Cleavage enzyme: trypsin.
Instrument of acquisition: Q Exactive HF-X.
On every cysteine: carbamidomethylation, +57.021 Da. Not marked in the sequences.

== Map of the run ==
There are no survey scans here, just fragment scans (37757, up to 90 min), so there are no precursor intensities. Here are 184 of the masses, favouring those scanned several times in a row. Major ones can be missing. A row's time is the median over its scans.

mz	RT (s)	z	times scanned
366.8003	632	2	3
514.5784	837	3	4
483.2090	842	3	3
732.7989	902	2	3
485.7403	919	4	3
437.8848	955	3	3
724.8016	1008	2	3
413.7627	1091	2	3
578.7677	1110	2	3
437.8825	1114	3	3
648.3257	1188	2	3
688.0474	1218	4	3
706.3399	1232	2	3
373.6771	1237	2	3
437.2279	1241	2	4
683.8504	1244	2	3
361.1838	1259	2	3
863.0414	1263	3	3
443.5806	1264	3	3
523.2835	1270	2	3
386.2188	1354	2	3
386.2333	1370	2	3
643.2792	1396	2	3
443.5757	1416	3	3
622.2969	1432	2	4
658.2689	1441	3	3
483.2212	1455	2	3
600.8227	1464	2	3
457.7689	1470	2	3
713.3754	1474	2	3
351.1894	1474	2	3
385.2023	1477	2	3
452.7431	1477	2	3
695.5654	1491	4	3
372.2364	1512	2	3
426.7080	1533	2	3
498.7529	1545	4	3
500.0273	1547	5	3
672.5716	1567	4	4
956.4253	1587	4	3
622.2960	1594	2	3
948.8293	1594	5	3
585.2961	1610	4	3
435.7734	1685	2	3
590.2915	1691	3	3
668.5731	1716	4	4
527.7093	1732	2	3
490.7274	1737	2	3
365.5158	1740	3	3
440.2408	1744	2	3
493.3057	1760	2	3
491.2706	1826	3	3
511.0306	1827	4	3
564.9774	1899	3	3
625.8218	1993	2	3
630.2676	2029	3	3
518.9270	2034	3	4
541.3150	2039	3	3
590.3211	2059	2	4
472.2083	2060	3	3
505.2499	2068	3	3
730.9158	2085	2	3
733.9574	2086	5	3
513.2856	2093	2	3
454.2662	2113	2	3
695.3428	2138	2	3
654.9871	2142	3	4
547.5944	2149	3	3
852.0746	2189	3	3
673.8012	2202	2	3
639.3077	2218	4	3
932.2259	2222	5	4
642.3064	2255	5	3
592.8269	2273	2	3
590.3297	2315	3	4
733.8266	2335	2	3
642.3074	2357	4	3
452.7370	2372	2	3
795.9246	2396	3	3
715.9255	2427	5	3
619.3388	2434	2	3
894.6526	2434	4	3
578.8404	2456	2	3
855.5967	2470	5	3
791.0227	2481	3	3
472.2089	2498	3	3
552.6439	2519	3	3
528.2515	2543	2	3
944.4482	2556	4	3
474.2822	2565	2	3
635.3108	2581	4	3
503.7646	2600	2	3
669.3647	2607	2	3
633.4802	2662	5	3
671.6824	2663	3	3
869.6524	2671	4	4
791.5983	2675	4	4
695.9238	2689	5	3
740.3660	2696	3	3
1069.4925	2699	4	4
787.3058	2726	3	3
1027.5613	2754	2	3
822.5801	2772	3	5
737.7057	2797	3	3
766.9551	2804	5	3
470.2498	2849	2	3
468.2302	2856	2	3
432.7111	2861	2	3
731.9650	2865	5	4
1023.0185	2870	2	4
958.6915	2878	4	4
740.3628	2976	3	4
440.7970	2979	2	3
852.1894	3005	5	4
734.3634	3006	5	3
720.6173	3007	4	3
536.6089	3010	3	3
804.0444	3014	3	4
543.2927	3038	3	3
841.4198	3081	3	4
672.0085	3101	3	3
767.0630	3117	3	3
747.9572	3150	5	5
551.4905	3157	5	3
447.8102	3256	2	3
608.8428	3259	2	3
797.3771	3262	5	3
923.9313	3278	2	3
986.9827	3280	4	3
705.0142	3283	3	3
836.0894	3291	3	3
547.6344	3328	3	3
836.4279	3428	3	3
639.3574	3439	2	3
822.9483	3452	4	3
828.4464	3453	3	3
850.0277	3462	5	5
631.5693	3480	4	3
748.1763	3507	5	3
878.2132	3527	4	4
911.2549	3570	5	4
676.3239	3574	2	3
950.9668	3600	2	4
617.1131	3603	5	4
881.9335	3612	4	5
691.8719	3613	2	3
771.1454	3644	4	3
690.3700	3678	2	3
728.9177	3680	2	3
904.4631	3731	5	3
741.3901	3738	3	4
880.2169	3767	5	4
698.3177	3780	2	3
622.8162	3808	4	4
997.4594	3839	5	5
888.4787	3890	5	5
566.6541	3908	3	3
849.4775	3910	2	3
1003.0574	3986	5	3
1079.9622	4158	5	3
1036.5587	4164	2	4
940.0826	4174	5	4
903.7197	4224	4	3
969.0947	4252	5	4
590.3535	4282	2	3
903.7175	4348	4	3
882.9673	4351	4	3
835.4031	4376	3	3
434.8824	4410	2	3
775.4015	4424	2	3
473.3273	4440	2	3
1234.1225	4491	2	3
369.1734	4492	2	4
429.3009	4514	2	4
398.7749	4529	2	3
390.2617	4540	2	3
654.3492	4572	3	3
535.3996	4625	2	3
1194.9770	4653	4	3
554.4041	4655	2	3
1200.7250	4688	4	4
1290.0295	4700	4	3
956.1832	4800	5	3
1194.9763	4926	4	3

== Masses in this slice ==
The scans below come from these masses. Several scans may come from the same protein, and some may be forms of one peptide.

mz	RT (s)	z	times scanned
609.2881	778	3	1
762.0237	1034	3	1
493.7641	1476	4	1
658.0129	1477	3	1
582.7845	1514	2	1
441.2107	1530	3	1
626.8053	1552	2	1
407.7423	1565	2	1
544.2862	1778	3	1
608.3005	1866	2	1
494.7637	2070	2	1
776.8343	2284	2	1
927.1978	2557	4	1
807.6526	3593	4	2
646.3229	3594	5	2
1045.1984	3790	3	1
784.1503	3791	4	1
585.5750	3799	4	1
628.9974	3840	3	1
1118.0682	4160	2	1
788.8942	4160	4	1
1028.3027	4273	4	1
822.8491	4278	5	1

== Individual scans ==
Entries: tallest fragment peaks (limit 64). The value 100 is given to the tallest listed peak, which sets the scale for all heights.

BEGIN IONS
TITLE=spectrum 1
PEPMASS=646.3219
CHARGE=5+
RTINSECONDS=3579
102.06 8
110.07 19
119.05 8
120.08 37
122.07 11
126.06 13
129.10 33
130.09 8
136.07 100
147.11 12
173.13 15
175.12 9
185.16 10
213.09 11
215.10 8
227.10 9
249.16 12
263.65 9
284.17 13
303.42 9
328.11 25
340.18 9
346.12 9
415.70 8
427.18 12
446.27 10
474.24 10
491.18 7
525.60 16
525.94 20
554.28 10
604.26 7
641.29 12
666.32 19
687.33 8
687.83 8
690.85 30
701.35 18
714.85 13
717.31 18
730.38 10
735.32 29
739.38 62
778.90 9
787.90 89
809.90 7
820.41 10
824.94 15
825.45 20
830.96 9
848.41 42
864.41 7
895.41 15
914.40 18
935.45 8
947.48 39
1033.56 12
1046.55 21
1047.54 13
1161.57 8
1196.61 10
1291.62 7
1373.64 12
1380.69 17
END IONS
Candidate: RPCFSSLVVDETYVPPPFSDDKFIFHK
Est. probability: 0.90
Annotation: {"102.06": "Imm-E", "110.07": "Imm-H", "120.08": "Imm-F", "129.10": "y1-H2O", "130.09": "y1-NH3", "136.07": "Imm-Y", "147.11": "y1", "215.10": "internal VD", "284.17": "y2", "328.11": "internal DET-H2O", "346.12": "internal DET", "415.70": "b7-H2O²⁺", "474.24": "b8²⁺", "525.60": "y13³⁺", "525.94": "y13³⁺ iso1", "641.29": "internal PPPFSD", "687.33": "b12-H2O²⁺", "687.83": "b12-NH3²⁺", "690.85": "y11²⁺", "717.31": "b6-H2O", "730.38": "y12-H2O²⁺", "735.32": "b6", "739.38": "y12²⁺", "778.90": "y13-H2O²⁺", "787.90": "y13²⁺", "820.41": "a7", "848.41": "b7", "947.48": "b8", "1046.55": "b9", "1161.57": "b10", "1373.64": "b12-H2O", "1380.69": "y11"}

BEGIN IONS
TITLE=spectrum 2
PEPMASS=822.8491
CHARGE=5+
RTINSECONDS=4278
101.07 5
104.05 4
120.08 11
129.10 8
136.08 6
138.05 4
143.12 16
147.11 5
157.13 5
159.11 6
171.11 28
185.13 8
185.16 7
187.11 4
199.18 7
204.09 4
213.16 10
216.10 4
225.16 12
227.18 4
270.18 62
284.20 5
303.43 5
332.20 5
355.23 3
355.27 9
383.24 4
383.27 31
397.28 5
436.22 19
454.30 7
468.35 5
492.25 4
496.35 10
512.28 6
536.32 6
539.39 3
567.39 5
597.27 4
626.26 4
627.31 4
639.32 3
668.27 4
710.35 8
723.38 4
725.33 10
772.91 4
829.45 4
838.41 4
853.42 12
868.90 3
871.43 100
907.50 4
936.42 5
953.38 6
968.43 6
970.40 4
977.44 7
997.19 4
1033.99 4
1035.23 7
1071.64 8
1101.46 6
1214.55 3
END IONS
Candidate: AIFILNEANNLGMLDPNSVSLIILVSDGDPTVGELKLSK
Est. probability: 0.60
Annotation: {"104.05": "Imm-M", "120.08": "Imm-F", "129.10": "y1-H2O", "147.11": "y1", "157.13": "a2", "159.11": "y4³⁺", "185.13": "b2", "332.20": "b3", "536.32": "y10²⁺", "723.38": "y14²⁺", "772.91": "y15²⁺", "829.45": "y16²⁺", "1071.64": "y10"}

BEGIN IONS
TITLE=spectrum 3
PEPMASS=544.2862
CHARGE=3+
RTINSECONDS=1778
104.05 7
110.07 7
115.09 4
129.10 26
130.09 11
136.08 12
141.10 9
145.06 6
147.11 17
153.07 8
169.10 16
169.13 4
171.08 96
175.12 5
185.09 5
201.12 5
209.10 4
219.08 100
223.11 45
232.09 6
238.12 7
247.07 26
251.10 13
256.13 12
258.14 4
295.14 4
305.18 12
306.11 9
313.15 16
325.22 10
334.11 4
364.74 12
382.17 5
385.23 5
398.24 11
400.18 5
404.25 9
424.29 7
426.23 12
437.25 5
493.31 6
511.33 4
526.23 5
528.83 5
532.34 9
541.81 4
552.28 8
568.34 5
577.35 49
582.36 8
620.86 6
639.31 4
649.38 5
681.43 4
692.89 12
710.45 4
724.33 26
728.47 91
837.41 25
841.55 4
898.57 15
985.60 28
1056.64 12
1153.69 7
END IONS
Candidate: DMSGSPASGIPVKVSAK
Est. probability: 0.99
Annotation: {"104.05": "Imm-M", "129.10": "y1-H2O", "130.09": "y1-NH3", "141.10": "internal PA-CO", "145.06": "internal SG", "147.11": "y1", "169.10": "internal PA", "185.09": "internal SP", "201.12": "y2-NH3", "219.08": "a2", "232.09": "internal SGS", "238.12": "internal SPA-H2O", "247.07": "b2", "256.13": "internal SPA", "258.14": "internal SGI", "305.18": "y3", "306.11": "a3", "313.15": "internal GSPA", "325.22": "internal PVK", "334.11": "b3", "364.74": "y7²⁺", "404.25": "y4", "424.29": "internal PVKV", "426.23": "internal PASGI", "493.31": "y10²⁺", "511.33": "internal PVKVS", "528.83": "y11²⁺", "532.34": "y5", "568.34": "y12-H2O²⁺", "577.35": "y12²⁺", "582.36": "internal PVKVSA", "620.86": "y13²⁺", "649.38": "y14²⁺", "692.89": "y15²⁺", "710.45": "y7-H2O", "728.47": "y7", "841.55": "y8", "898.57": "y9", "985.60": "y10", "1056.64": "y11", "1153.69": "y12"}

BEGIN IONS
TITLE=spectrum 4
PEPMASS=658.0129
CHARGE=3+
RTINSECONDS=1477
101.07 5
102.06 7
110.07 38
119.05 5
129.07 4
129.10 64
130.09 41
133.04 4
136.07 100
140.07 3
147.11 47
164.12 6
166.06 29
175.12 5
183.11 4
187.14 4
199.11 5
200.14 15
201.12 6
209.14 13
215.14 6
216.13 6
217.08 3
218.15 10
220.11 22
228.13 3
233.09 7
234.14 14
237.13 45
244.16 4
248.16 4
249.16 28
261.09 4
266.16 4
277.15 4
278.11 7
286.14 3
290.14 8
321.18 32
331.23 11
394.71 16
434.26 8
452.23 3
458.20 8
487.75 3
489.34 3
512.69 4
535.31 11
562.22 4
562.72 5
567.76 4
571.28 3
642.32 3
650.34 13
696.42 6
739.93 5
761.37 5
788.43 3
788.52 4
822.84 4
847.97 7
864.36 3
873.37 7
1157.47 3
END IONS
Candidate: YNSESPSKQYSLVKITK
Est. probability: 0.90
Annotation: {"101.07": "Imm-Q", "102.06": "Imm-E", "129.10": "y1-H2O", "130.09": "y1-NH3", "136.07": "Imm-Y", "147.11": "y1", "248.16": "y2", "261.09": "b2-NH3", "278.11": "b2", "489.34": "y4", "696.42": "y12²⁺", "739.93": "y13²⁺", "847.97": "y15²⁺"}

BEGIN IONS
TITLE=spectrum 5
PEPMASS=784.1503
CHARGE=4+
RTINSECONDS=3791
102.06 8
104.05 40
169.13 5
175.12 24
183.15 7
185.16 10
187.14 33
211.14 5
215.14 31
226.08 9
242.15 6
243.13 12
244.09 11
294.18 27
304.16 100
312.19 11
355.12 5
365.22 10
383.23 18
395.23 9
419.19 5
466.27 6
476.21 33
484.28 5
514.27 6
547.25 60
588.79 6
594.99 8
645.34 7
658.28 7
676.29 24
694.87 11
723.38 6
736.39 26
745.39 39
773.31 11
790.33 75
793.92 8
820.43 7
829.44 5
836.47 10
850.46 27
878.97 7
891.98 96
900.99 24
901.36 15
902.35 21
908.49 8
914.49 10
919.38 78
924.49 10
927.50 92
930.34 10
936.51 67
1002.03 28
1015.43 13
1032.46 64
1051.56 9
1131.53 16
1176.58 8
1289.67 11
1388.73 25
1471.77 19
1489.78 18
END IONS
Candidate: TILQMSLDHHIVTPLTAMVIENEAGDER
Est. probability: 0.99
Annotation: {"102.06": "Imm-E", "104.05": "Imm-M", "175.12": "y1", "183.15": "internal PL-CO", "187.14": "a2", "211.14": "internal PL", "215.14": "b2", "226.08": "internal EN-H2O", "242.15": "internal LQ", "243.13": "internal IE", "244.09": "internal EN", "294.18": "internal TPL-H2O", "304.16": "y2", "312.19": "internal TPL", "383.23": "internal PLTA", "419.19": "y3", "476.21": "y4", "514.27": "internal PLTAM", "547.25": "y5", "588.79": "b10²⁺", "645.34": "b11²⁺", "658.28": "y6-H2O", "676.29": "y6", "694.87": "b12²⁺", "736.39": "b13-H2O²⁺", "745.39": "b13²⁺", "773.31": "y7-NH3", "790.33": "y7", "793.92": "b14²⁺", "850.46": "b15²⁺", "891.98": "b16-H2O²⁺", "900.99": "b16²⁺", "901.36": "y8-H2O", "902.35": "y8-NH3", "919.38": "y8", "927.50": "b17-H2O²⁺", "936.51": "b17²⁺", "1002.03": "b18²⁺", "1015.43": "y9-NH3", "1032.46": "y9", "1051.56": "b19²⁺", "1131.53": "y10", "1176.58": "b10", "1289.67": "b11", "1388.73": "b12", "1471.77": "b13-H2O", "1489.78": "b13"}

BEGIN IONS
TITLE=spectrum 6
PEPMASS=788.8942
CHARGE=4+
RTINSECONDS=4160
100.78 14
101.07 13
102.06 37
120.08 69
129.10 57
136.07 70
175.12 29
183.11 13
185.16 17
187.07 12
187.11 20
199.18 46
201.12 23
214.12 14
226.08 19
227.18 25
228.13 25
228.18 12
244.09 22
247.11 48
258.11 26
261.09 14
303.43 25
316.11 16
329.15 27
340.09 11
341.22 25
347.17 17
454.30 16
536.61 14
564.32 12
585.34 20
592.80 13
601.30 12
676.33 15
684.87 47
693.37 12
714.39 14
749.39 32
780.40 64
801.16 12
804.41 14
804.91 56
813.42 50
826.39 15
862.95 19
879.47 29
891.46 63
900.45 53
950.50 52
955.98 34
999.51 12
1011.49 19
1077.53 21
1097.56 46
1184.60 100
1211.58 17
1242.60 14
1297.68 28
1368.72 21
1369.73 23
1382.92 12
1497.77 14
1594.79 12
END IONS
Candidate: LLGGLMEADVNEEGVQEALSFAVSEFNKR
Est. probability: 0.99
Annotation: {"101.07": "Imm-Q", "102.06": "Imm-E", "120.08": "Imm-F", "175.12": "y1", "183.11": "internal LS-H2O", "187.07": "internal AD", "187.11": "internal VS", "199.18": "a2", "201.12": "internal LS", "214.12": "internal VN", "226.08": "internal NE-H2O", "227.18": "b2", "228.13": "internal VQ", "244.09": "internal NE", "258.11": "internal QE", "261.09": "internal ME", "316.11": "internal EAD", "329.15": "internal DVN", "341.22": "b4", "454.30": "b5", "564.32": "y4", "585.34": "b6", "592.80": "y10²⁺", "676.33": "y5-NH3", "684.87": "y12²⁺", "693.37": "y5", "714.39": "b7", "749.39": "y13²⁺", "780.40": "y6", "804.41": "y14-H2O²⁺", "804.91": "y14-NH3²⁺", "813.42": "y14²⁺", "862.95": "y15²⁺", "879.47": "y7", "891.46": "y16²⁺", "900.45": "b9", "950.50": "y8", "955.98": "y17²⁺", "999.51": "b10", "1011.49": "y18-H2O²⁺", "1077.53": "y19²⁺", "1097.56": "y9", "1184.60": "y10", "1211.58": "y22-NH3²⁺", "1242.60": "b12", "1297.68": "y11", "1368.72": "y12", "1369.73": "y12 iso1", "1497.77": "y13"}

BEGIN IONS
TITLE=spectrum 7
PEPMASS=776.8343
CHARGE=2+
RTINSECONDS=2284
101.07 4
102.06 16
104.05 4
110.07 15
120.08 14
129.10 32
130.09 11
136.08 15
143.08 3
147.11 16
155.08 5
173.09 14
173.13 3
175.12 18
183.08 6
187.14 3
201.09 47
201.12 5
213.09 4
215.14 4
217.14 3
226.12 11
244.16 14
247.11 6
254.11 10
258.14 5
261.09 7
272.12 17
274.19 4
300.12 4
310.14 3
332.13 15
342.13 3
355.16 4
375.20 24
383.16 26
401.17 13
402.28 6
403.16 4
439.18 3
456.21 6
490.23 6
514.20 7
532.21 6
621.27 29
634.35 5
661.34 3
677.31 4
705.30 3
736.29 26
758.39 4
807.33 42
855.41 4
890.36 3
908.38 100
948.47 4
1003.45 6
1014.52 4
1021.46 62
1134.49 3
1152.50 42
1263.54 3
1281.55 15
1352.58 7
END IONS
Candidate: EAAEMLTADMDAER
Est. probability: 0.99
Annotation: {"102.06": "a1", "104.05": "Imm-M", "143.08": "internal AA", "173.09": "a2", "175.12": "y1", "183.08": "b2-H2O", "187.14": "internal LT-CO", "201.09": "b2", "215.14": "internal LT", "254.11": "b3-H2O", "261.09": "internal EM", "272.12": "b3", "332.13": "internal AEM", "375.20": "y3", "383.16": "b4-H2O", "401.17": "b4", "403.16": "internal AAEM", "490.23": "y4", "514.20": "b5-H2O", "532.21": "b5", "621.27": "y5", "736.29": "y6", "807.33": "y7", "890.36": "y8-H2O", "908.38": "y8", "1003.45": "y9-H2O", "1021.46": "y9", "1134.49": "y10-H2O", "1152.50": "y10", "1263.54": "y11-H2O", "1281.55": "y11", "1352.58": "y12"}

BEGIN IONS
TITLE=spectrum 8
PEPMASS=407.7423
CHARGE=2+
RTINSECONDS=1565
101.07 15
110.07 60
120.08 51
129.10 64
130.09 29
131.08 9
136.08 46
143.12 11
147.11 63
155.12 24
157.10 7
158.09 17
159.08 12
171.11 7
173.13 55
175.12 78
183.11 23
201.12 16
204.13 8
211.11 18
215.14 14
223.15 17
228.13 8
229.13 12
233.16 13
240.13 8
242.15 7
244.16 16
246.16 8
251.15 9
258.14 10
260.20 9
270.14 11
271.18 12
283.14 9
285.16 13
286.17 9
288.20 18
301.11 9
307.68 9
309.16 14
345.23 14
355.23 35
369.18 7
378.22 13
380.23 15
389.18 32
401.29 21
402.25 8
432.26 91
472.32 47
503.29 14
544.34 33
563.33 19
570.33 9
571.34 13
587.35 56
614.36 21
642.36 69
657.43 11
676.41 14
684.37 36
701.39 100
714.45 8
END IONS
Candidate: INDALLR
Est. probability: 0.99
Annotation: {"158.09": "y1-NH3", "175.12": "y1", "211.11": "b2-NH3", "228.13": "b2", "271.18": "y2-NH3", "288.20": "y2", "301.11": "internal NDA", "401.29": "y3", "472.32": "y4", "587.35": "y5", "684.37": "y6-NH3", "701.39": "y6"}

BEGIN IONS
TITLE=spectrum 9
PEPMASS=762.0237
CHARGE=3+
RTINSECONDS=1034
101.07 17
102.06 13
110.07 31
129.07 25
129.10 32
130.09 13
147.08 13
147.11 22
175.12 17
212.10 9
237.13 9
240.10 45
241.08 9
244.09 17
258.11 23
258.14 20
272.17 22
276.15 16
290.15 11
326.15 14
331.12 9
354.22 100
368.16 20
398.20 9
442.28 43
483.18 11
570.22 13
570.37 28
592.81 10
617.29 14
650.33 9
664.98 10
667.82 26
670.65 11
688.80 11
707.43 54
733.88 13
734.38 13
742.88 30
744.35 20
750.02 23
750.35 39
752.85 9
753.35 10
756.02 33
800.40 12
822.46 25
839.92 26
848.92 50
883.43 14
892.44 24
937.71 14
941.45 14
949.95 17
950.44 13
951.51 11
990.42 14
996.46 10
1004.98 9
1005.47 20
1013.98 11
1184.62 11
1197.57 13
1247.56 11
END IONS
Candidate: EQQDSPDGKDSFQDHKGLPR
Est. probability: 0.99
Annotation: {"101.07": "Imm-Q", "102.06": "a1", "110.07": "Imm-H", "175.12": "y1", "240.10": "b2-H2O", "241.08": "b2-NH3", "244.09": "internal QD", "258.11": "b2", "272.17": "y2", "331.12": "internal QDS", "354.22": "y6²⁺", "368.16": "b3-H2O", "398.20": "internal PDGK", "442.28": "y4", "483.18": "b4-H2O", "570.22": "b5-H2O", "570.37": "y5", "592.81": "y10²⁺", "650.33": "y11²⁺", "707.43": "y6", "733.88": "y13-H2O²⁺", "734.38": "y13-H2O²⁺ iso1", "742.88": "y13²⁺", "756.02": "precursor-H2O³⁺", "800.40": "y14²⁺", "822.46": "y7", "839.92": "y15-H2O²⁺", "848.92": "y15²⁺", "883.43": "y16-H2O²⁺", "892.44": "y16²⁺", "941.45": "y17-NH3²⁺", "949.95": "y17²⁺", "1004.98": "y18-H2O²⁺", "1005.47": "y18-NH3²⁺", "1013.98": "y18²⁺", "1184.62": "y10"}

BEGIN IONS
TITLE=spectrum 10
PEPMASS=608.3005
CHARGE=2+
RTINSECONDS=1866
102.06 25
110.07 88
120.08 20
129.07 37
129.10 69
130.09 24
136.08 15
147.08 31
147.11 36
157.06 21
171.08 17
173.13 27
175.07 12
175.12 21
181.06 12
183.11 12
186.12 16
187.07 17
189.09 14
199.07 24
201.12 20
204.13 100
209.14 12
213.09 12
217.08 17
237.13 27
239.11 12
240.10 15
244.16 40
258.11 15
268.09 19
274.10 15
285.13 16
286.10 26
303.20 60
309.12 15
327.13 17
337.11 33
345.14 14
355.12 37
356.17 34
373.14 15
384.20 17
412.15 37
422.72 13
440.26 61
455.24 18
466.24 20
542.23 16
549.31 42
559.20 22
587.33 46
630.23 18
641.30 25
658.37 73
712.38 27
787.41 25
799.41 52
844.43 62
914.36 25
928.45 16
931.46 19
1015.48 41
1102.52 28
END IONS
Candidate: LSSESYGFVAR
Est. probability: 0.99
Annotation: {"102.06": "Imm-E", "120.08": "Imm-F", "136.08": "Imm-Y", "173.13": "a2", "175.12": "y1", "183.11": "b2-H2O", "201.12": "b2", "549.31": "y5", "712.38": "y6", "799.41": "y7", "928.45": "y8", "1015.48": "y9", "1102.52": "y10"}

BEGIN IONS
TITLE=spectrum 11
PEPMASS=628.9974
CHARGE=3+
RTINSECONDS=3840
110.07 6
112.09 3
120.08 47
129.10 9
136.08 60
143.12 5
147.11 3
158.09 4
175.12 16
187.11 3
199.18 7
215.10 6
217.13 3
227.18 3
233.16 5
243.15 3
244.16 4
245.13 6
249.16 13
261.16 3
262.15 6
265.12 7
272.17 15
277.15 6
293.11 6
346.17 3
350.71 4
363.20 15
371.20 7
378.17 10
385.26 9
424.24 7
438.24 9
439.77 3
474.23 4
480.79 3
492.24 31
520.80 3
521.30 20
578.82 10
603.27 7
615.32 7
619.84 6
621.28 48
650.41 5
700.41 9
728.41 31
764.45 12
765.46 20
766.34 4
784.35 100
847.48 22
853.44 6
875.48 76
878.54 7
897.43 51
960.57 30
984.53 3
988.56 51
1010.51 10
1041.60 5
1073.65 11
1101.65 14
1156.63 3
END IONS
Candidate: VDRPFLFIIYEETSR
Est. probability: 0.99
Annotation: {"112.09": "Imm-R-NH3", "120.08": "Imm-F", "136.08": "Imm-Y", "158.09": "y1-NH3", "175.12": "y1", "187.11": "a2", "199.18": "internal II-CO", "215.10": "b2", "227.18": "internal II", "233.16": "internal FL-CO", "245.13": "y2-NH3", "249.16": "internal IY-CO", "261.16": "internal FL", "262.15": "y2", "265.12": "internal YE-CO", "277.15": "internal IY", "293.11": "internal YE", "346.17": "y3-NH3", "363.20": "y3", "371.20": "b3", "438.24": "b7²⁺", "474.23": "y4-H2O", "492.24": "y4", "603.27": "y5-H2O", "615.32": "b5", "621.28": "y5", "700.41": "a6", "728.41": "b6", "766.34": "y6-H2O", "784.35": "y6", "847.48": "a7", "875.48": "b7", "897.43": "y7", "960.57": "a8", "988.56": "b8", "1010.51": "y8", "1073.65": "a9", "1101.65": "b9"}

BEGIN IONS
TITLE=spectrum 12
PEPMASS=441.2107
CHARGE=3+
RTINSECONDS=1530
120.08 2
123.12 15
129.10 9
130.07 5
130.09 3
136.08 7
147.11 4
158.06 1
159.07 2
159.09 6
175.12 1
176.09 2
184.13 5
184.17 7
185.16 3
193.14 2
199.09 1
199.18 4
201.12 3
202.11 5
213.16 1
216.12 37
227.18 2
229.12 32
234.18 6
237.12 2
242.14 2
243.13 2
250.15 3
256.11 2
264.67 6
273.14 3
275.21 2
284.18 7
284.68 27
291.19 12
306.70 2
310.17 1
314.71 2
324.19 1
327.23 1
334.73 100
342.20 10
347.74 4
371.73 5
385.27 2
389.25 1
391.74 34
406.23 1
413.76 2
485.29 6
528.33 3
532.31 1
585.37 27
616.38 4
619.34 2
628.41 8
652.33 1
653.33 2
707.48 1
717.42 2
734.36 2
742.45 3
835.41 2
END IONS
Candidate: NWWTDSGAEKK
Est. probability: 0.90
Annotation: {"129.10": "y1-H2O", "130.09": "y1-NH3", "147.11": "y1", "159.09": "Imm-W", "273.14": "a2", "275.21": "y2", "310.17": "y6²⁺", "532.31": "y5", "619.34": "y6", "734.36": "y7", "835.41": "y8"}

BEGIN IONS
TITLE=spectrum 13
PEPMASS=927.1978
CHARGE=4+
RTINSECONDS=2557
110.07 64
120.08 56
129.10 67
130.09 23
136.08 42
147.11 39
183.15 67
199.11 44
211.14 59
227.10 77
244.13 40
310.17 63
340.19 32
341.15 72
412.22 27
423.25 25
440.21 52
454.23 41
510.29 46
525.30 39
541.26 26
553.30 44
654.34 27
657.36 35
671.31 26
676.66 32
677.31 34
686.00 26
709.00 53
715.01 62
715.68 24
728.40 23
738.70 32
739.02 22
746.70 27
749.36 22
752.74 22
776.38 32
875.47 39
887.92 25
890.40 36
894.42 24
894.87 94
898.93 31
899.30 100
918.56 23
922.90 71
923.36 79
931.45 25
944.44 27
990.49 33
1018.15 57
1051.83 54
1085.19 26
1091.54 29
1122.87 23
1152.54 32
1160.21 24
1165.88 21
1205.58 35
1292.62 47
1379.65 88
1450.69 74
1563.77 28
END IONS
Candidate: LPENVTPEEQHKGTSVDGHSLASSNTDFAFSLYK
Est. probability: 0.99
Annotation: {"110.07": "Imm-H", "120.08": "Imm-F", "130.09": "y1-NH3", "136.08": "Imm-Y", "147.11": "y1", "183.15": "a2", "199.11": "internal TP", "211.14": "b2", "227.10": "internal PE", "310.17": "y2", "340.19": "b3", "341.15": "internal PEN", "412.22": "internal NVTP", "440.21": "internal PENV", "454.23": "b4", "510.29": "y4", "525.30": "a5", "541.26": "internal PENVT", "553.30": "b5", "657.36": "y5", "686.00": "b19³⁺", "715.01": "b20³⁺", "728.40": "y6", "749.36": "internal PEEQHK", "776.38": "b22³⁺", "875.47": "y7", "898.93": "y33⁴⁺", "931.45": "b17²⁺", "944.44": "b27³⁺", "990.49": "y8", "1018.15": "y28³⁺", "1051.83": "y29³⁺", "1091.54": "y9", "1122.87": "y31³⁺", "1152.54": "y22²⁺", "1165.88": "y32³⁺", "1205.58": "y10", "1292.62": "y11", "1379.65": "y12", "1450.69": "y13", "1563.77": "y14"}

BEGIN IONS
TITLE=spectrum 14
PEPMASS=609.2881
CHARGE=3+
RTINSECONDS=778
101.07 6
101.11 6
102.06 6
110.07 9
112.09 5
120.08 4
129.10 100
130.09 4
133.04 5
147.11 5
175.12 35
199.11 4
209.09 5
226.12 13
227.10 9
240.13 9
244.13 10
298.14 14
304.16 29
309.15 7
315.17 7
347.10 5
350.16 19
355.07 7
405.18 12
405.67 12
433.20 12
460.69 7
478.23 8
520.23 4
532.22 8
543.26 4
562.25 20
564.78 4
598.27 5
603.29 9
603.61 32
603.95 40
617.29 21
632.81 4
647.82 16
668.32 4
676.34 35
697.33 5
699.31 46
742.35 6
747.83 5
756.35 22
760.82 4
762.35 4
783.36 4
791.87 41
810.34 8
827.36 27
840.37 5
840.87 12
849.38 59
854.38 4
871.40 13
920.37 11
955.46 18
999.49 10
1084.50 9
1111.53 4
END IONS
Candidate: KDACGPLEKQHEEER
Est. probability: 0.99
Annotation: {"101.07": "Imm-Q", "101.11": "a1", "102.06": "Imm-E", "110.07": "Imm-H", "112.09": "Imm-R-NH3", "133.04": "Imm-C(cam)", "175.12": "y1", "226.12": "b2-H2O", "227.10": "b2-NH3", "244.13": "b2", "298.14": "b3-NH3", "304.16": "y2", "315.17": "b3", "347.10": "internal DAC", "350.16": "y5²⁺", "405.18": "y6-H2O²⁺", "405.67": "y6-NH3²⁺", "433.20": "y3", "478.23": "y7²⁺", "532.22": "b5", "562.25": "y4", "603.29": "precursor-H2O³⁺", "603.61": "precursor-NH3³⁺", "603.95": "precursor-NH3³⁺ iso1", "632.81": "b11²⁺", "647.82": "y10²⁺", "676.34": "y11²⁺", "697.33": "b12²⁺", "699.31": "y5", "742.35": "b7", "747.83": "y12-NH3²⁺", "756.35": "y12²⁺", "783.36": "y13-NH3²⁺", "791.87": "y13²⁺", "810.34": "y6-NH3", "827.36": "y6", "840.37": "y14-H2O²⁺", "840.87": "y14-NH3²⁺", "849.38": "y14²⁺", "854.38": "b8-NH3", "871.40": "b8", "955.46": "y7", "999.49": "b9", "1084.50": "y8"}

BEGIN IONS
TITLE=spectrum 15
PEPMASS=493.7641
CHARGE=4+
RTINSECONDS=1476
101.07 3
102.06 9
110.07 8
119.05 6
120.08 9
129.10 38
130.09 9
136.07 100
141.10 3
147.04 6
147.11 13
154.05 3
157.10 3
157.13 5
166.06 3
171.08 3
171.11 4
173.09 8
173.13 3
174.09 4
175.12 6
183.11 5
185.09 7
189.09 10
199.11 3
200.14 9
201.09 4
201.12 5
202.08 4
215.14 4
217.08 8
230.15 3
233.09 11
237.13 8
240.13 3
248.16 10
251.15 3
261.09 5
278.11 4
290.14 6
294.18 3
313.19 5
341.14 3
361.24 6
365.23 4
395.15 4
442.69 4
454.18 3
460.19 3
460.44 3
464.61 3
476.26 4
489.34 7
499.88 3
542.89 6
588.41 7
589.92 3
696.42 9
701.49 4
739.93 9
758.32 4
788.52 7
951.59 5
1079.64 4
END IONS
Same neutral mass as scan 4, in a different charge state and at about the same time. Shared peaks include that scan's b2, y1, y2, y4, y12²⁺ and y13²⁺.
Candidate: YNSESPSKQYSLVKITK
Est. probability: 0.99
Annotation: {"101.07": "Imm-Q", "102.06": "Imm-E", "129.10": "y1-H2O", "130.09": "y1-NH3", "136.07": "Imm-Y", "147.11": "y1", "157.10": "internal SP-CO", "173.13": "internal SL-CO", "174.09": "internal NS-CO", "183.11": "internal SL-H2O", "185.09": "internal SP", "189.09": "internal SE-CO", "201.12": "internal SL", "202.08": "internal NS", "215.14": "internal IT", "217.08": "internal SE", "230.15": "y2-H2O", "248.16": "y2", "261.09": "b2-NH3", "278.11": "b2", "313.19": "internal PSK", "361.24": "y3", "464.61": "y12³⁺", "489.34": "y4", "588.41": "y5", "696.42": "y12²⁺", "701.49": "y6", "739.93": "y13²⁺", "788.52": "y7", "951.59": "y8", "1079.64": "y9"}

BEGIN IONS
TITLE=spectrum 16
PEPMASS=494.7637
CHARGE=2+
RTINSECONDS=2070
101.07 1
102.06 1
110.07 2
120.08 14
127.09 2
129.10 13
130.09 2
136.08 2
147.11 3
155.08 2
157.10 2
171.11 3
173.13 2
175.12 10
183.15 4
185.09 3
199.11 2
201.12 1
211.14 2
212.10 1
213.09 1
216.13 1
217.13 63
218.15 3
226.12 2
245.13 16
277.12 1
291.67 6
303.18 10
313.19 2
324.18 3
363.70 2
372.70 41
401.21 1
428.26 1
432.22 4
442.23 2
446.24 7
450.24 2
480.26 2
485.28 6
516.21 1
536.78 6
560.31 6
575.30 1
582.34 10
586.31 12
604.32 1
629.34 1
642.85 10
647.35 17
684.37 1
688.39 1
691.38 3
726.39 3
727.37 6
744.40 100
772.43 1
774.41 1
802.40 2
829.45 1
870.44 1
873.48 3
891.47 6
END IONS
Candidate: PFPSKEQR
Est. probability: 0.99
Annotation: {"101.07": "Imm-Q", "102.06": "Imm-E", "120.08": "Imm-F", "157.10": "internal PS-CO", "175.12": "y1", "185.09": "internal PS", "216.13": "internal SK", "217.13": "a2", "245.13": "b2", "303.18": "y2", "313.19": "internal PSK", "324.18": "y5²⁺", "363.70": "y6-H2O²⁺", "372.70": "y6²⁺", "432.22": "y3", "442.23": "internal PSKE", "446.24": "y7²⁺", "560.31": "y4", "629.34": "y5-H2O", "647.35": "y5", "726.39": "y6-H2O", "727.37": "y6-NH3", "744.40": "y6", "891.47": "y7"}

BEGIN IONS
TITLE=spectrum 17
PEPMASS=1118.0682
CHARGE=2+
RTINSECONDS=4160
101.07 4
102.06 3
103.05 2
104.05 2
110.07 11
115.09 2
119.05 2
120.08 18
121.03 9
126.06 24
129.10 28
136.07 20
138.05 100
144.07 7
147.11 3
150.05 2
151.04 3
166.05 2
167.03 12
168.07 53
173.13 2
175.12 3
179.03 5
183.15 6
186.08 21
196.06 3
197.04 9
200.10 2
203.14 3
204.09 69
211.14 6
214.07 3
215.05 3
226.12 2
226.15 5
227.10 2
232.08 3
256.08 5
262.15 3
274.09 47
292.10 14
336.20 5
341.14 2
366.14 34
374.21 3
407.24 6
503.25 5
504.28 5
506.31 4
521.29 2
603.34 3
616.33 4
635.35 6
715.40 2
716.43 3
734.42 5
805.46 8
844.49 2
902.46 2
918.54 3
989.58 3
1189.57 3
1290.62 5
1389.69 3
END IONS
Candidate: VMPLYELVTATDFAYSSTVK
Est. probability: 0.90
Annotation: {"102.06": "Imm-E", "104.05": "Imm-M", "120.08": "Imm-F", "129.10": "y1-H2O", "136.07": "Imm-Y", "147.11": "y1", "521.29": "y5", "902.46": "y8", "1189.57": "y11", "1290.62": "y12", "1389.69": "y13"}

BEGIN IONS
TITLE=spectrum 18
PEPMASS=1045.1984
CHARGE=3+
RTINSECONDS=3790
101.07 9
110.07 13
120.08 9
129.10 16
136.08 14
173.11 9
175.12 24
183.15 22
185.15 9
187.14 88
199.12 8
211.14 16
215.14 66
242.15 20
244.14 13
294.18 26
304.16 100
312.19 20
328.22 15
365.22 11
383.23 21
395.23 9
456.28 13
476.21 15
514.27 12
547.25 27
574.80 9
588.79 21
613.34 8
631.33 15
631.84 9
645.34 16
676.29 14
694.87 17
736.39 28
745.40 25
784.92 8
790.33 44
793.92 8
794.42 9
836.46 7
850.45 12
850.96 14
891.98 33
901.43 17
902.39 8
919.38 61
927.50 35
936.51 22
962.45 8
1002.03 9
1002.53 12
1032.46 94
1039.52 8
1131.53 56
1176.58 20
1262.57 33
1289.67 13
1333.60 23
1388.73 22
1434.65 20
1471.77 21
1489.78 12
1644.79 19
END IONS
The same neutral mass as scan 5, at another charge and at about the same time. The peaks in common include that scan's y2, y4, y5, y6, y7, y8, y9 and y10.
Candidate: TILQMSLDHHIVTPLTAMVIENEAGDER
Est. probability: 0.99
Annotation: {"110.07": "Imm-H", "175.12": "y1", "187.14": "a2", "211.14": "internal PL", "215.14": "b2", "242.15": "internal LQ", "294.18": "internal TPL-H2O", "304.16": "y2", "312.19": "internal TPL", "328.22": "b3", "383.23": "internal PLTA", "476.21": "y4", "514.27": "internal PLTAM", "547.25": "y5", "588.79": "b10²⁺", "613.34": "internal PLTAMV", "645.34": "b11²⁺", "676.29": "y6", "694.87": "b12²⁺", "736.39": "b13-H2O²⁺", "745.40": "b13²⁺", "784.92": "b14-H2O²⁺", "790.33": "y7", "793.92": "b14²⁺", "794.42": "b14²⁺ iso1", "891.98": "b16-H2O²⁺", "919.38": "y8", "927.50": "b17-H2O²⁺", "936.51": "b17²⁺", "1002.03": "b18²⁺", "1002.53": "b18²⁺ iso1", "1032.46": "y9", "1039.52": "b9", "1131.53": "y10", "1176.58": "b10", "1262.57": "y11", "1289.67": "b11", "1333.60": "y12", "1388.73": "b12", "1434.65": "y13", "1471.77": "b13-H2O", "1489.78": "b13", "1644.79": "y15"}

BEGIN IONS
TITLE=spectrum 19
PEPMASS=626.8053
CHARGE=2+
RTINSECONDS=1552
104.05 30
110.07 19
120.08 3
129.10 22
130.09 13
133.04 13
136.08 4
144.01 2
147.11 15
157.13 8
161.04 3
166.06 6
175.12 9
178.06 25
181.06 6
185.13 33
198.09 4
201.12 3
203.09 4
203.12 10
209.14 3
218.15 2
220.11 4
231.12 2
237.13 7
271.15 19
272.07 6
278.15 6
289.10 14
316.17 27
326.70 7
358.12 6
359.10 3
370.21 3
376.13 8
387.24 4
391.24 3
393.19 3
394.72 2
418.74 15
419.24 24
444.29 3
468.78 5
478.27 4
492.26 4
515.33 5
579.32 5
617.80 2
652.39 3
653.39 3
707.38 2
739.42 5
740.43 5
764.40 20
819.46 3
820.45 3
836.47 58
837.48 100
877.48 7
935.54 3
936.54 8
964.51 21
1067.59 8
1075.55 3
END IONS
Candidate: CQSLGQTSLMK
Est. probability: 0.99
Annotation: {"104.05": "Imm-M", "129.10": "y1-H2O", "130.09": "y1-NH3", "133.04": "a1", "147.11": "y1", "272.07": "b2-NH3", "278.15": "y2", "289.10": "b2", "358.12": "b3-H2O", "359.10": "b3-NH3", "376.13": "b3", "391.24": "y3", "478.27": "y4", "579.32": "y5", "617.80": "precursor-H2O²⁺", "707.38": "y6", "764.40": "y7", "877.48": "y8", "964.51": "y9", "1075.55": "y10-NH3"}

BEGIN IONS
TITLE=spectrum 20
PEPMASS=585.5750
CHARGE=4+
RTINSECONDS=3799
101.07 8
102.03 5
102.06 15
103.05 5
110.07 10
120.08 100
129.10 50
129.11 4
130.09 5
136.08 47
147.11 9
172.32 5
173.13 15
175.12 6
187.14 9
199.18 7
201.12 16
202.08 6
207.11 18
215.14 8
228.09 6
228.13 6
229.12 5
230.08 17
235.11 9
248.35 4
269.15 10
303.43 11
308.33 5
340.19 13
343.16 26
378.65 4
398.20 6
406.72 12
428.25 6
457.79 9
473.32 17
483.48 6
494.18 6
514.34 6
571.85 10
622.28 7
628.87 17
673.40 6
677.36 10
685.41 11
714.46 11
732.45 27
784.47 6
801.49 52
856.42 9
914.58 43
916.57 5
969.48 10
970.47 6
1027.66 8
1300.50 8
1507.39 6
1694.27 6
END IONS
Candidate: FSIKSNYELNDILSQLGIRK with an M+1 precursor
Est. probability: 0.99
Annotation: {"101.07": "Imm-Q", "102.06": "Imm-E", "120.08": "Imm-F", "129.10": "y1-H2O", "129.11": "Imm-R", "130.09": "y1-NH3", "136.08": "Imm-Y", "147.11": "y1", "173.13": "internal SI-CO", "201.12": "internal SI", "202.08": "internal SN", "207.11": "a2", "228.13": "internal LN", "229.12": "internal DI", "230.08": "internal ND", "235.11": "b2", "343.16": "internal LND", "457.79": "y8²⁺", "473.32": "y4", "494.18": "internal SNYE", "514.34": "y9²⁺", "571.85": "y10²⁺", "628.87": "y11²⁺", "677.36": "b6", "685.41": "y12²⁺", "714.46": "y6", "784.47": "y7-NH3", "801.49": "y7", "914.58": "y8", "1027.66": "y9"}

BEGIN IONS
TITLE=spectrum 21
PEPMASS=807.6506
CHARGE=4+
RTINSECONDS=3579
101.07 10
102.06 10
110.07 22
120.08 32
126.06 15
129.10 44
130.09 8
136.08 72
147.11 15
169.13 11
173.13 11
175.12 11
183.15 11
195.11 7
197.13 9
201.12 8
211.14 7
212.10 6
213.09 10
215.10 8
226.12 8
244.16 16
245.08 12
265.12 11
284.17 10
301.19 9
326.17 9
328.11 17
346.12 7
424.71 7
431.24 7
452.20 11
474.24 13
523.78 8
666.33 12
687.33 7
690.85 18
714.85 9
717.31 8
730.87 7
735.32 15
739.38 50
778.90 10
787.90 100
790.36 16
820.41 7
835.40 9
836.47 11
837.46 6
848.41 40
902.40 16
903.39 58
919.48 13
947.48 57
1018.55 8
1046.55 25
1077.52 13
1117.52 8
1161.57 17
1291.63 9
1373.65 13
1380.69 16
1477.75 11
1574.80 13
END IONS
Same neutral mass as scan 1, at another charge and at about the same time. Recurring here: scan 1's b9, b10, y1, y2, y11, y11²⁺, y12²⁺ and y13²⁺.
Candidate: RPCFSSLVVDETYVPPPFSDDKFIFHK
Est. probability: 0.90
Annotation: {"102.06": "Imm-E", "110.07": "Imm-H", "120.08": "Imm-F", "129.10": "y1-H2O", "130.09": "y1-NH3", "136.08": "Imm-Y", "147.11": "y1", "169.13": "internal VP-CO", "173.13": "internal SL-CO", "195.11": "internal PP", "197.13": "internal VP", "201.12": "internal SL", "215.10": "internal VD", "245.08": "internal DE", "265.12": "internal TY", "284.17": "y2", "328.11": "internal DET-H2O", "346.12": "internal DET", "424.71": "b7²⁺", "431.24": "y3", "474.24": "b8²⁺", "523.78": "b9²⁺", "687.33": "b12-H2O²⁺", "690.85": "y11²⁺", "717.31": "b6-H2O", "735.32": "b6", "739.38": "y12²⁺", "778.90": "y13-H2O²⁺", "787.90": "y13²⁺", "820.41": "a7", "848.41": "b7", "919.48": "a8", "947.48": "b8", "1018.55": "a9", "1046.55": "b9", "1161.57": "b10", "1373.65": "b12-H2O", "1380.69": "y11", "1477.75": "y12", "1574.80": "y13"}
Probable co-eluting peptide: KDEFPFALEVQTLPQTCDGPK/3 at m/z 807.40, with y2 244.16, y3 301.19, b7 835.40, y8 902.40, b9 1077.52

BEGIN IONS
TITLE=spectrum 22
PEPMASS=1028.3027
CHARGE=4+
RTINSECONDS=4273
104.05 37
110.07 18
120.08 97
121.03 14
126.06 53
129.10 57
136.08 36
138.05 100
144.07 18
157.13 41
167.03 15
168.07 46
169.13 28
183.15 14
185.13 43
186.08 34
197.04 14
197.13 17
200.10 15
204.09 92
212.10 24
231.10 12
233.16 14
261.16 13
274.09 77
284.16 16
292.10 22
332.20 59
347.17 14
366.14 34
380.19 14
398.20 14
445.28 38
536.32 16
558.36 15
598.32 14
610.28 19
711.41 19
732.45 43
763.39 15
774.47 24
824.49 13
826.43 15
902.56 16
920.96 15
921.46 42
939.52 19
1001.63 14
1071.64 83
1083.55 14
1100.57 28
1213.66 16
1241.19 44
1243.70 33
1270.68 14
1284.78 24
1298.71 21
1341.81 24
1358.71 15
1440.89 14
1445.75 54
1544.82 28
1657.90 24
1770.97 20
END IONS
Candidate: AIFILNEANNLGMLDPNSVSLIILVSDGDPTVGELKLSK
Est. probability: 0.90
Annotation: {"104.05": "Imm-M", "120.08": "Imm-F", "129.10": "y1-H2O", "157.13": "a2", "185.13": "b2", "212.10": "internal PN", "233.16": "internal IF-CO", "261.16": "internal IF", "332.20": "b3", "398.20": "internal PNSV", "445.28": "b4", "536.32": "y10²⁺", "558.36": "b5", "598.32": "internal PNSVSL", "774.47": "y7", "1071.64": "y10", "1083.55": "b10-NH3", "1100.57": "b10", "1213.66": "b11", "1241.19": "y24²⁺", "1243.70": "y12", "1270.68": "b12", "1298.71": "y25²⁺", "1358.71": "y13", "1445.75": "y14", "1544.82": "y15", "1657.90": "y16", "1770.97": "y17"}

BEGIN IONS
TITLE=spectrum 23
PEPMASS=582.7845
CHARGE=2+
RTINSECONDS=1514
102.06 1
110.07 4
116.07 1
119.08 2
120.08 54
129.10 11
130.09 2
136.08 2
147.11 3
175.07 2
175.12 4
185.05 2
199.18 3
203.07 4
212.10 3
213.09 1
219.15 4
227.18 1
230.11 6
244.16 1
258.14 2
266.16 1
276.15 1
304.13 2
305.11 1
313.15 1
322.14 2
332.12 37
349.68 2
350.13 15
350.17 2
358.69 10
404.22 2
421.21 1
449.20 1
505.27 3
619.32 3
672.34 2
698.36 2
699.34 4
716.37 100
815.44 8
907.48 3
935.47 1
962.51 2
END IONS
Candidate: DSFVPNTGTAR
Est. probability: 0.99
Annotation: {"120.08": "Imm-F", "175.07": "a2", "175.12": "y1", "185.05": "b2-H2O", "203.07": "b2", "212.10": "internal PN", "230.11": "internal GTA", "313.15": "internal PNT", "322.14": "a3", "332.12": "b3-H2O", "349.68": "y7-H2O²⁺", "350.13": "b3", "350.17": "y7-NH3²⁺", "358.69": "y7²⁺", "404.22": "y4", "421.21": "a4", "449.20": "b4", "505.27": "y5", "619.32": "y6", "698.36": "y7-H2O", "699.34": "y7-NH3", "716.37": "y7", "815.44": "y8", "962.51": "y9"}

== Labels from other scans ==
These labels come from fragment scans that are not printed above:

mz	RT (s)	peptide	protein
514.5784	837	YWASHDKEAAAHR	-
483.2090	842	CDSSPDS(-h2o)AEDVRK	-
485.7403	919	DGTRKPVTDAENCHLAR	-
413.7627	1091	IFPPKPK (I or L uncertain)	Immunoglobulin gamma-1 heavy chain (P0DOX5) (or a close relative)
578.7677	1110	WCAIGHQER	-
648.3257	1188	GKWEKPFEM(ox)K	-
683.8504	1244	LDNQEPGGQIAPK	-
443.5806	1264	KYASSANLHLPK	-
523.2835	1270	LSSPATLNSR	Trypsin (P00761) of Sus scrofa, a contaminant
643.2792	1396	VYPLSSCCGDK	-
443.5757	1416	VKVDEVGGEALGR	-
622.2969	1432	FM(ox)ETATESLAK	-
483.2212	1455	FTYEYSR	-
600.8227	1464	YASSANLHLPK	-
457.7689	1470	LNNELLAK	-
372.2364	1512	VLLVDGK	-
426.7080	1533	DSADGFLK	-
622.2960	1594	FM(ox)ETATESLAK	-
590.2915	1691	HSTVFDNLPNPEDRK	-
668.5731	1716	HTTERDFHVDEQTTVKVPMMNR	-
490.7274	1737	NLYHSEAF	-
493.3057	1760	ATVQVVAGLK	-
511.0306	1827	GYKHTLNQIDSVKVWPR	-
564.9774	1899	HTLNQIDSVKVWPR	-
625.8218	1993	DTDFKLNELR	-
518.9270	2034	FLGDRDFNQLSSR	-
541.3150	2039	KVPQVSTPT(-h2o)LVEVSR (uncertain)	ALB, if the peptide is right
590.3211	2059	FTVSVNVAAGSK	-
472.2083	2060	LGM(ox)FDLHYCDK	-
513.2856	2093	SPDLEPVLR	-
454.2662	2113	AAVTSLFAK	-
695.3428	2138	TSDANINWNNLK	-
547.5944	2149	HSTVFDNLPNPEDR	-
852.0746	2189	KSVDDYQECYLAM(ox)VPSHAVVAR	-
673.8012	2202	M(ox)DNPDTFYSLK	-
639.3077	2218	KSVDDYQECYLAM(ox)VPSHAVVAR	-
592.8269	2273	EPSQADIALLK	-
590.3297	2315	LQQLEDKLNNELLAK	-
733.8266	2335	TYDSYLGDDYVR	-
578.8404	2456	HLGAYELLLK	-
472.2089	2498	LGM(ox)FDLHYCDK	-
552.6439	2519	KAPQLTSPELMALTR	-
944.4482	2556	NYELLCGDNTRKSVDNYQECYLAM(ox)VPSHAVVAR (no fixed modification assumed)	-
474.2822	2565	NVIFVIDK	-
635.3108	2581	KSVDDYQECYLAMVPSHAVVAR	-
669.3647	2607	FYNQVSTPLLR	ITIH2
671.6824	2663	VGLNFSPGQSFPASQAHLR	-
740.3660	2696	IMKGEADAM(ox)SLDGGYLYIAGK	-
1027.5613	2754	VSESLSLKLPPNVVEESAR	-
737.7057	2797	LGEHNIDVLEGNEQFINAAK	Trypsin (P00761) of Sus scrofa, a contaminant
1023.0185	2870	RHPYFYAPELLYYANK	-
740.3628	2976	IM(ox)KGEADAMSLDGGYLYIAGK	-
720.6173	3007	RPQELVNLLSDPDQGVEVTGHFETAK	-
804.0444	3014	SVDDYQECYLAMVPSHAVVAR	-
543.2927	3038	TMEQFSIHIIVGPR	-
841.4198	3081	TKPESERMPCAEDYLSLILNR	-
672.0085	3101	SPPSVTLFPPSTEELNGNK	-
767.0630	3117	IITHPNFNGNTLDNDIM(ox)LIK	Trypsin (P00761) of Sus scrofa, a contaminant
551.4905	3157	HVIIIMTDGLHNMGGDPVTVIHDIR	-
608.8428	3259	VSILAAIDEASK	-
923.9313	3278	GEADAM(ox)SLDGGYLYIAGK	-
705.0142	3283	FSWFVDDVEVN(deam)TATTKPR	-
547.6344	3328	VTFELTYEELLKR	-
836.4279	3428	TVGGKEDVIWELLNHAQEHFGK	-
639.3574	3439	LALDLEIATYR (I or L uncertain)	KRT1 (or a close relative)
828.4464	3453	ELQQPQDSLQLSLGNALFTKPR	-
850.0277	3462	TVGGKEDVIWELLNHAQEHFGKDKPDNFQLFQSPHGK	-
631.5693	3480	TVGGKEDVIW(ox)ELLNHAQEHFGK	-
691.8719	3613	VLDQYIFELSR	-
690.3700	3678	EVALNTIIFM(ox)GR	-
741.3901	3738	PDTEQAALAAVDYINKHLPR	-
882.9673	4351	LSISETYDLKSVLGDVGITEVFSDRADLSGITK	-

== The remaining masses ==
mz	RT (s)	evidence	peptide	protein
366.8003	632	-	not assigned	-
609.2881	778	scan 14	KDACGPLEKQHEEER	-
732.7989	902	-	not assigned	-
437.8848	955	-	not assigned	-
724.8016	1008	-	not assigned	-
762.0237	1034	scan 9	EQQDSPDGKDSFQDHKGLPR	-
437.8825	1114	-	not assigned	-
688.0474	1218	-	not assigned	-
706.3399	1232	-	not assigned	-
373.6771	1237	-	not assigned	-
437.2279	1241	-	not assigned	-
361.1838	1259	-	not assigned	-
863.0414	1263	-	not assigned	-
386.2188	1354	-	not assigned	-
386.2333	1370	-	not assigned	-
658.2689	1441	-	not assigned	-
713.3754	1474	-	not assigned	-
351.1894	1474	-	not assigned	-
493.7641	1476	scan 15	YNSESPSKQYSLVKITK	-
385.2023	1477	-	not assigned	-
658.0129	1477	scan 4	YNSESPSKQYSLVKITK	-
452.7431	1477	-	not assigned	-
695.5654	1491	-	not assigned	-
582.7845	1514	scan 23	DSFVPNTGTAR	-
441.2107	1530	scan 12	NWWTDSGAEKK	-
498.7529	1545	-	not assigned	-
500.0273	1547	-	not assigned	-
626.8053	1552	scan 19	CQSLGQTSLMK	-
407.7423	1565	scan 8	INDALLR	-
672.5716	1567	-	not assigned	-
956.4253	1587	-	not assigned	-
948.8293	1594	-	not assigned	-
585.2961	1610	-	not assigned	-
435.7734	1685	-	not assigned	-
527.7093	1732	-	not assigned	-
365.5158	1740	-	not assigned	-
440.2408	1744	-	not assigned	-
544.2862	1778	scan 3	DMSGSPASGIPVKVSAK	-
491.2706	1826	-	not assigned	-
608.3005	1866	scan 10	LSSESYGFVAR	-
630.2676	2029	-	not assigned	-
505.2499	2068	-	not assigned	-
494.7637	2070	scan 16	PFPSKEQR	-
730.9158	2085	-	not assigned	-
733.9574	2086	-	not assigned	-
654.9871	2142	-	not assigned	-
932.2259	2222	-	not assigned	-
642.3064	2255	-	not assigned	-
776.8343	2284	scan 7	EAAEMLTADMDAER	-
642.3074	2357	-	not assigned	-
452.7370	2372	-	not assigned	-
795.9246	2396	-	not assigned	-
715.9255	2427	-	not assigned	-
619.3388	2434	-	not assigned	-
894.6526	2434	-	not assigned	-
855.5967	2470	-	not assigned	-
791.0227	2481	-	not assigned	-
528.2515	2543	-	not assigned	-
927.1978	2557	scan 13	LPENVTPEEQHKGTSVDGHSLASSNTDFAFSLYK	-
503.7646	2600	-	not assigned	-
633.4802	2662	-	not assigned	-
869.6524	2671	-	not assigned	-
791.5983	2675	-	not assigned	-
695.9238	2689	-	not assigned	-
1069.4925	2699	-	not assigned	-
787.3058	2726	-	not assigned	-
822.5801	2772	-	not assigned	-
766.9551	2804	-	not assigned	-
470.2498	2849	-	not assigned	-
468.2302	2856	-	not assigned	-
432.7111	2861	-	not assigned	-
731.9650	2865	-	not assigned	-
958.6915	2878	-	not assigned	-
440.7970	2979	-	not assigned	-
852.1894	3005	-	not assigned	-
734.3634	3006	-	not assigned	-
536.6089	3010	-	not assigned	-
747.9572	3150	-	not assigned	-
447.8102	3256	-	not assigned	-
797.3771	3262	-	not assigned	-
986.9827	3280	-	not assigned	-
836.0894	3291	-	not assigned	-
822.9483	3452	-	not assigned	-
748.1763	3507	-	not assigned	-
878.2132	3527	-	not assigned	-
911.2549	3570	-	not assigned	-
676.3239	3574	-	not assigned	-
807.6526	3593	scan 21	RPCFSSLVVDETYVPPPFSDDKFIFHK	-
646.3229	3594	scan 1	RPCFSSLVVDETYVPPPFSDDKFIFHK	-
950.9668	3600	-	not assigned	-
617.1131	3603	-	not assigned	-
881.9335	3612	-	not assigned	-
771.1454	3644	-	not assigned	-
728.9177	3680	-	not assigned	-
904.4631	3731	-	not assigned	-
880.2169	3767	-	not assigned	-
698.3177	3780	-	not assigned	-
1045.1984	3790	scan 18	TILQMSLDHHIVTPLTAMVIENEAGDER	-
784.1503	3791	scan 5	TILQMSLDHHIVTPLTAMVIENEAGDER	-
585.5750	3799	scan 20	FSIKSNYELNDILSQLGIRK with an M+1 precursor	-
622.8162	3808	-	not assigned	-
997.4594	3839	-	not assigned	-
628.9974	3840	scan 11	VDRPFLFIIYEETSR	-
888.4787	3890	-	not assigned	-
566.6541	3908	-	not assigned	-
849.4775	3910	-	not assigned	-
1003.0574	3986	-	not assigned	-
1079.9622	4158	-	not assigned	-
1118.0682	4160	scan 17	VMPLYELVTATDFAYSSTVK	-
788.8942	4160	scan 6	LLGGLMEADVNEEGVQEALSFAVSEFNKR	-
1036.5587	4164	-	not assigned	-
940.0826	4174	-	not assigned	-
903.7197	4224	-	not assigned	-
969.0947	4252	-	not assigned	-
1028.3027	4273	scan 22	AIFILNEANNLGMLDPNSVSLIILVSDGDPTVGELKLSK	-
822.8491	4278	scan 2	AIFILNEANNLGMLDPNSVSLIILVSDGDPTVGELKLSK (uncertain)	-
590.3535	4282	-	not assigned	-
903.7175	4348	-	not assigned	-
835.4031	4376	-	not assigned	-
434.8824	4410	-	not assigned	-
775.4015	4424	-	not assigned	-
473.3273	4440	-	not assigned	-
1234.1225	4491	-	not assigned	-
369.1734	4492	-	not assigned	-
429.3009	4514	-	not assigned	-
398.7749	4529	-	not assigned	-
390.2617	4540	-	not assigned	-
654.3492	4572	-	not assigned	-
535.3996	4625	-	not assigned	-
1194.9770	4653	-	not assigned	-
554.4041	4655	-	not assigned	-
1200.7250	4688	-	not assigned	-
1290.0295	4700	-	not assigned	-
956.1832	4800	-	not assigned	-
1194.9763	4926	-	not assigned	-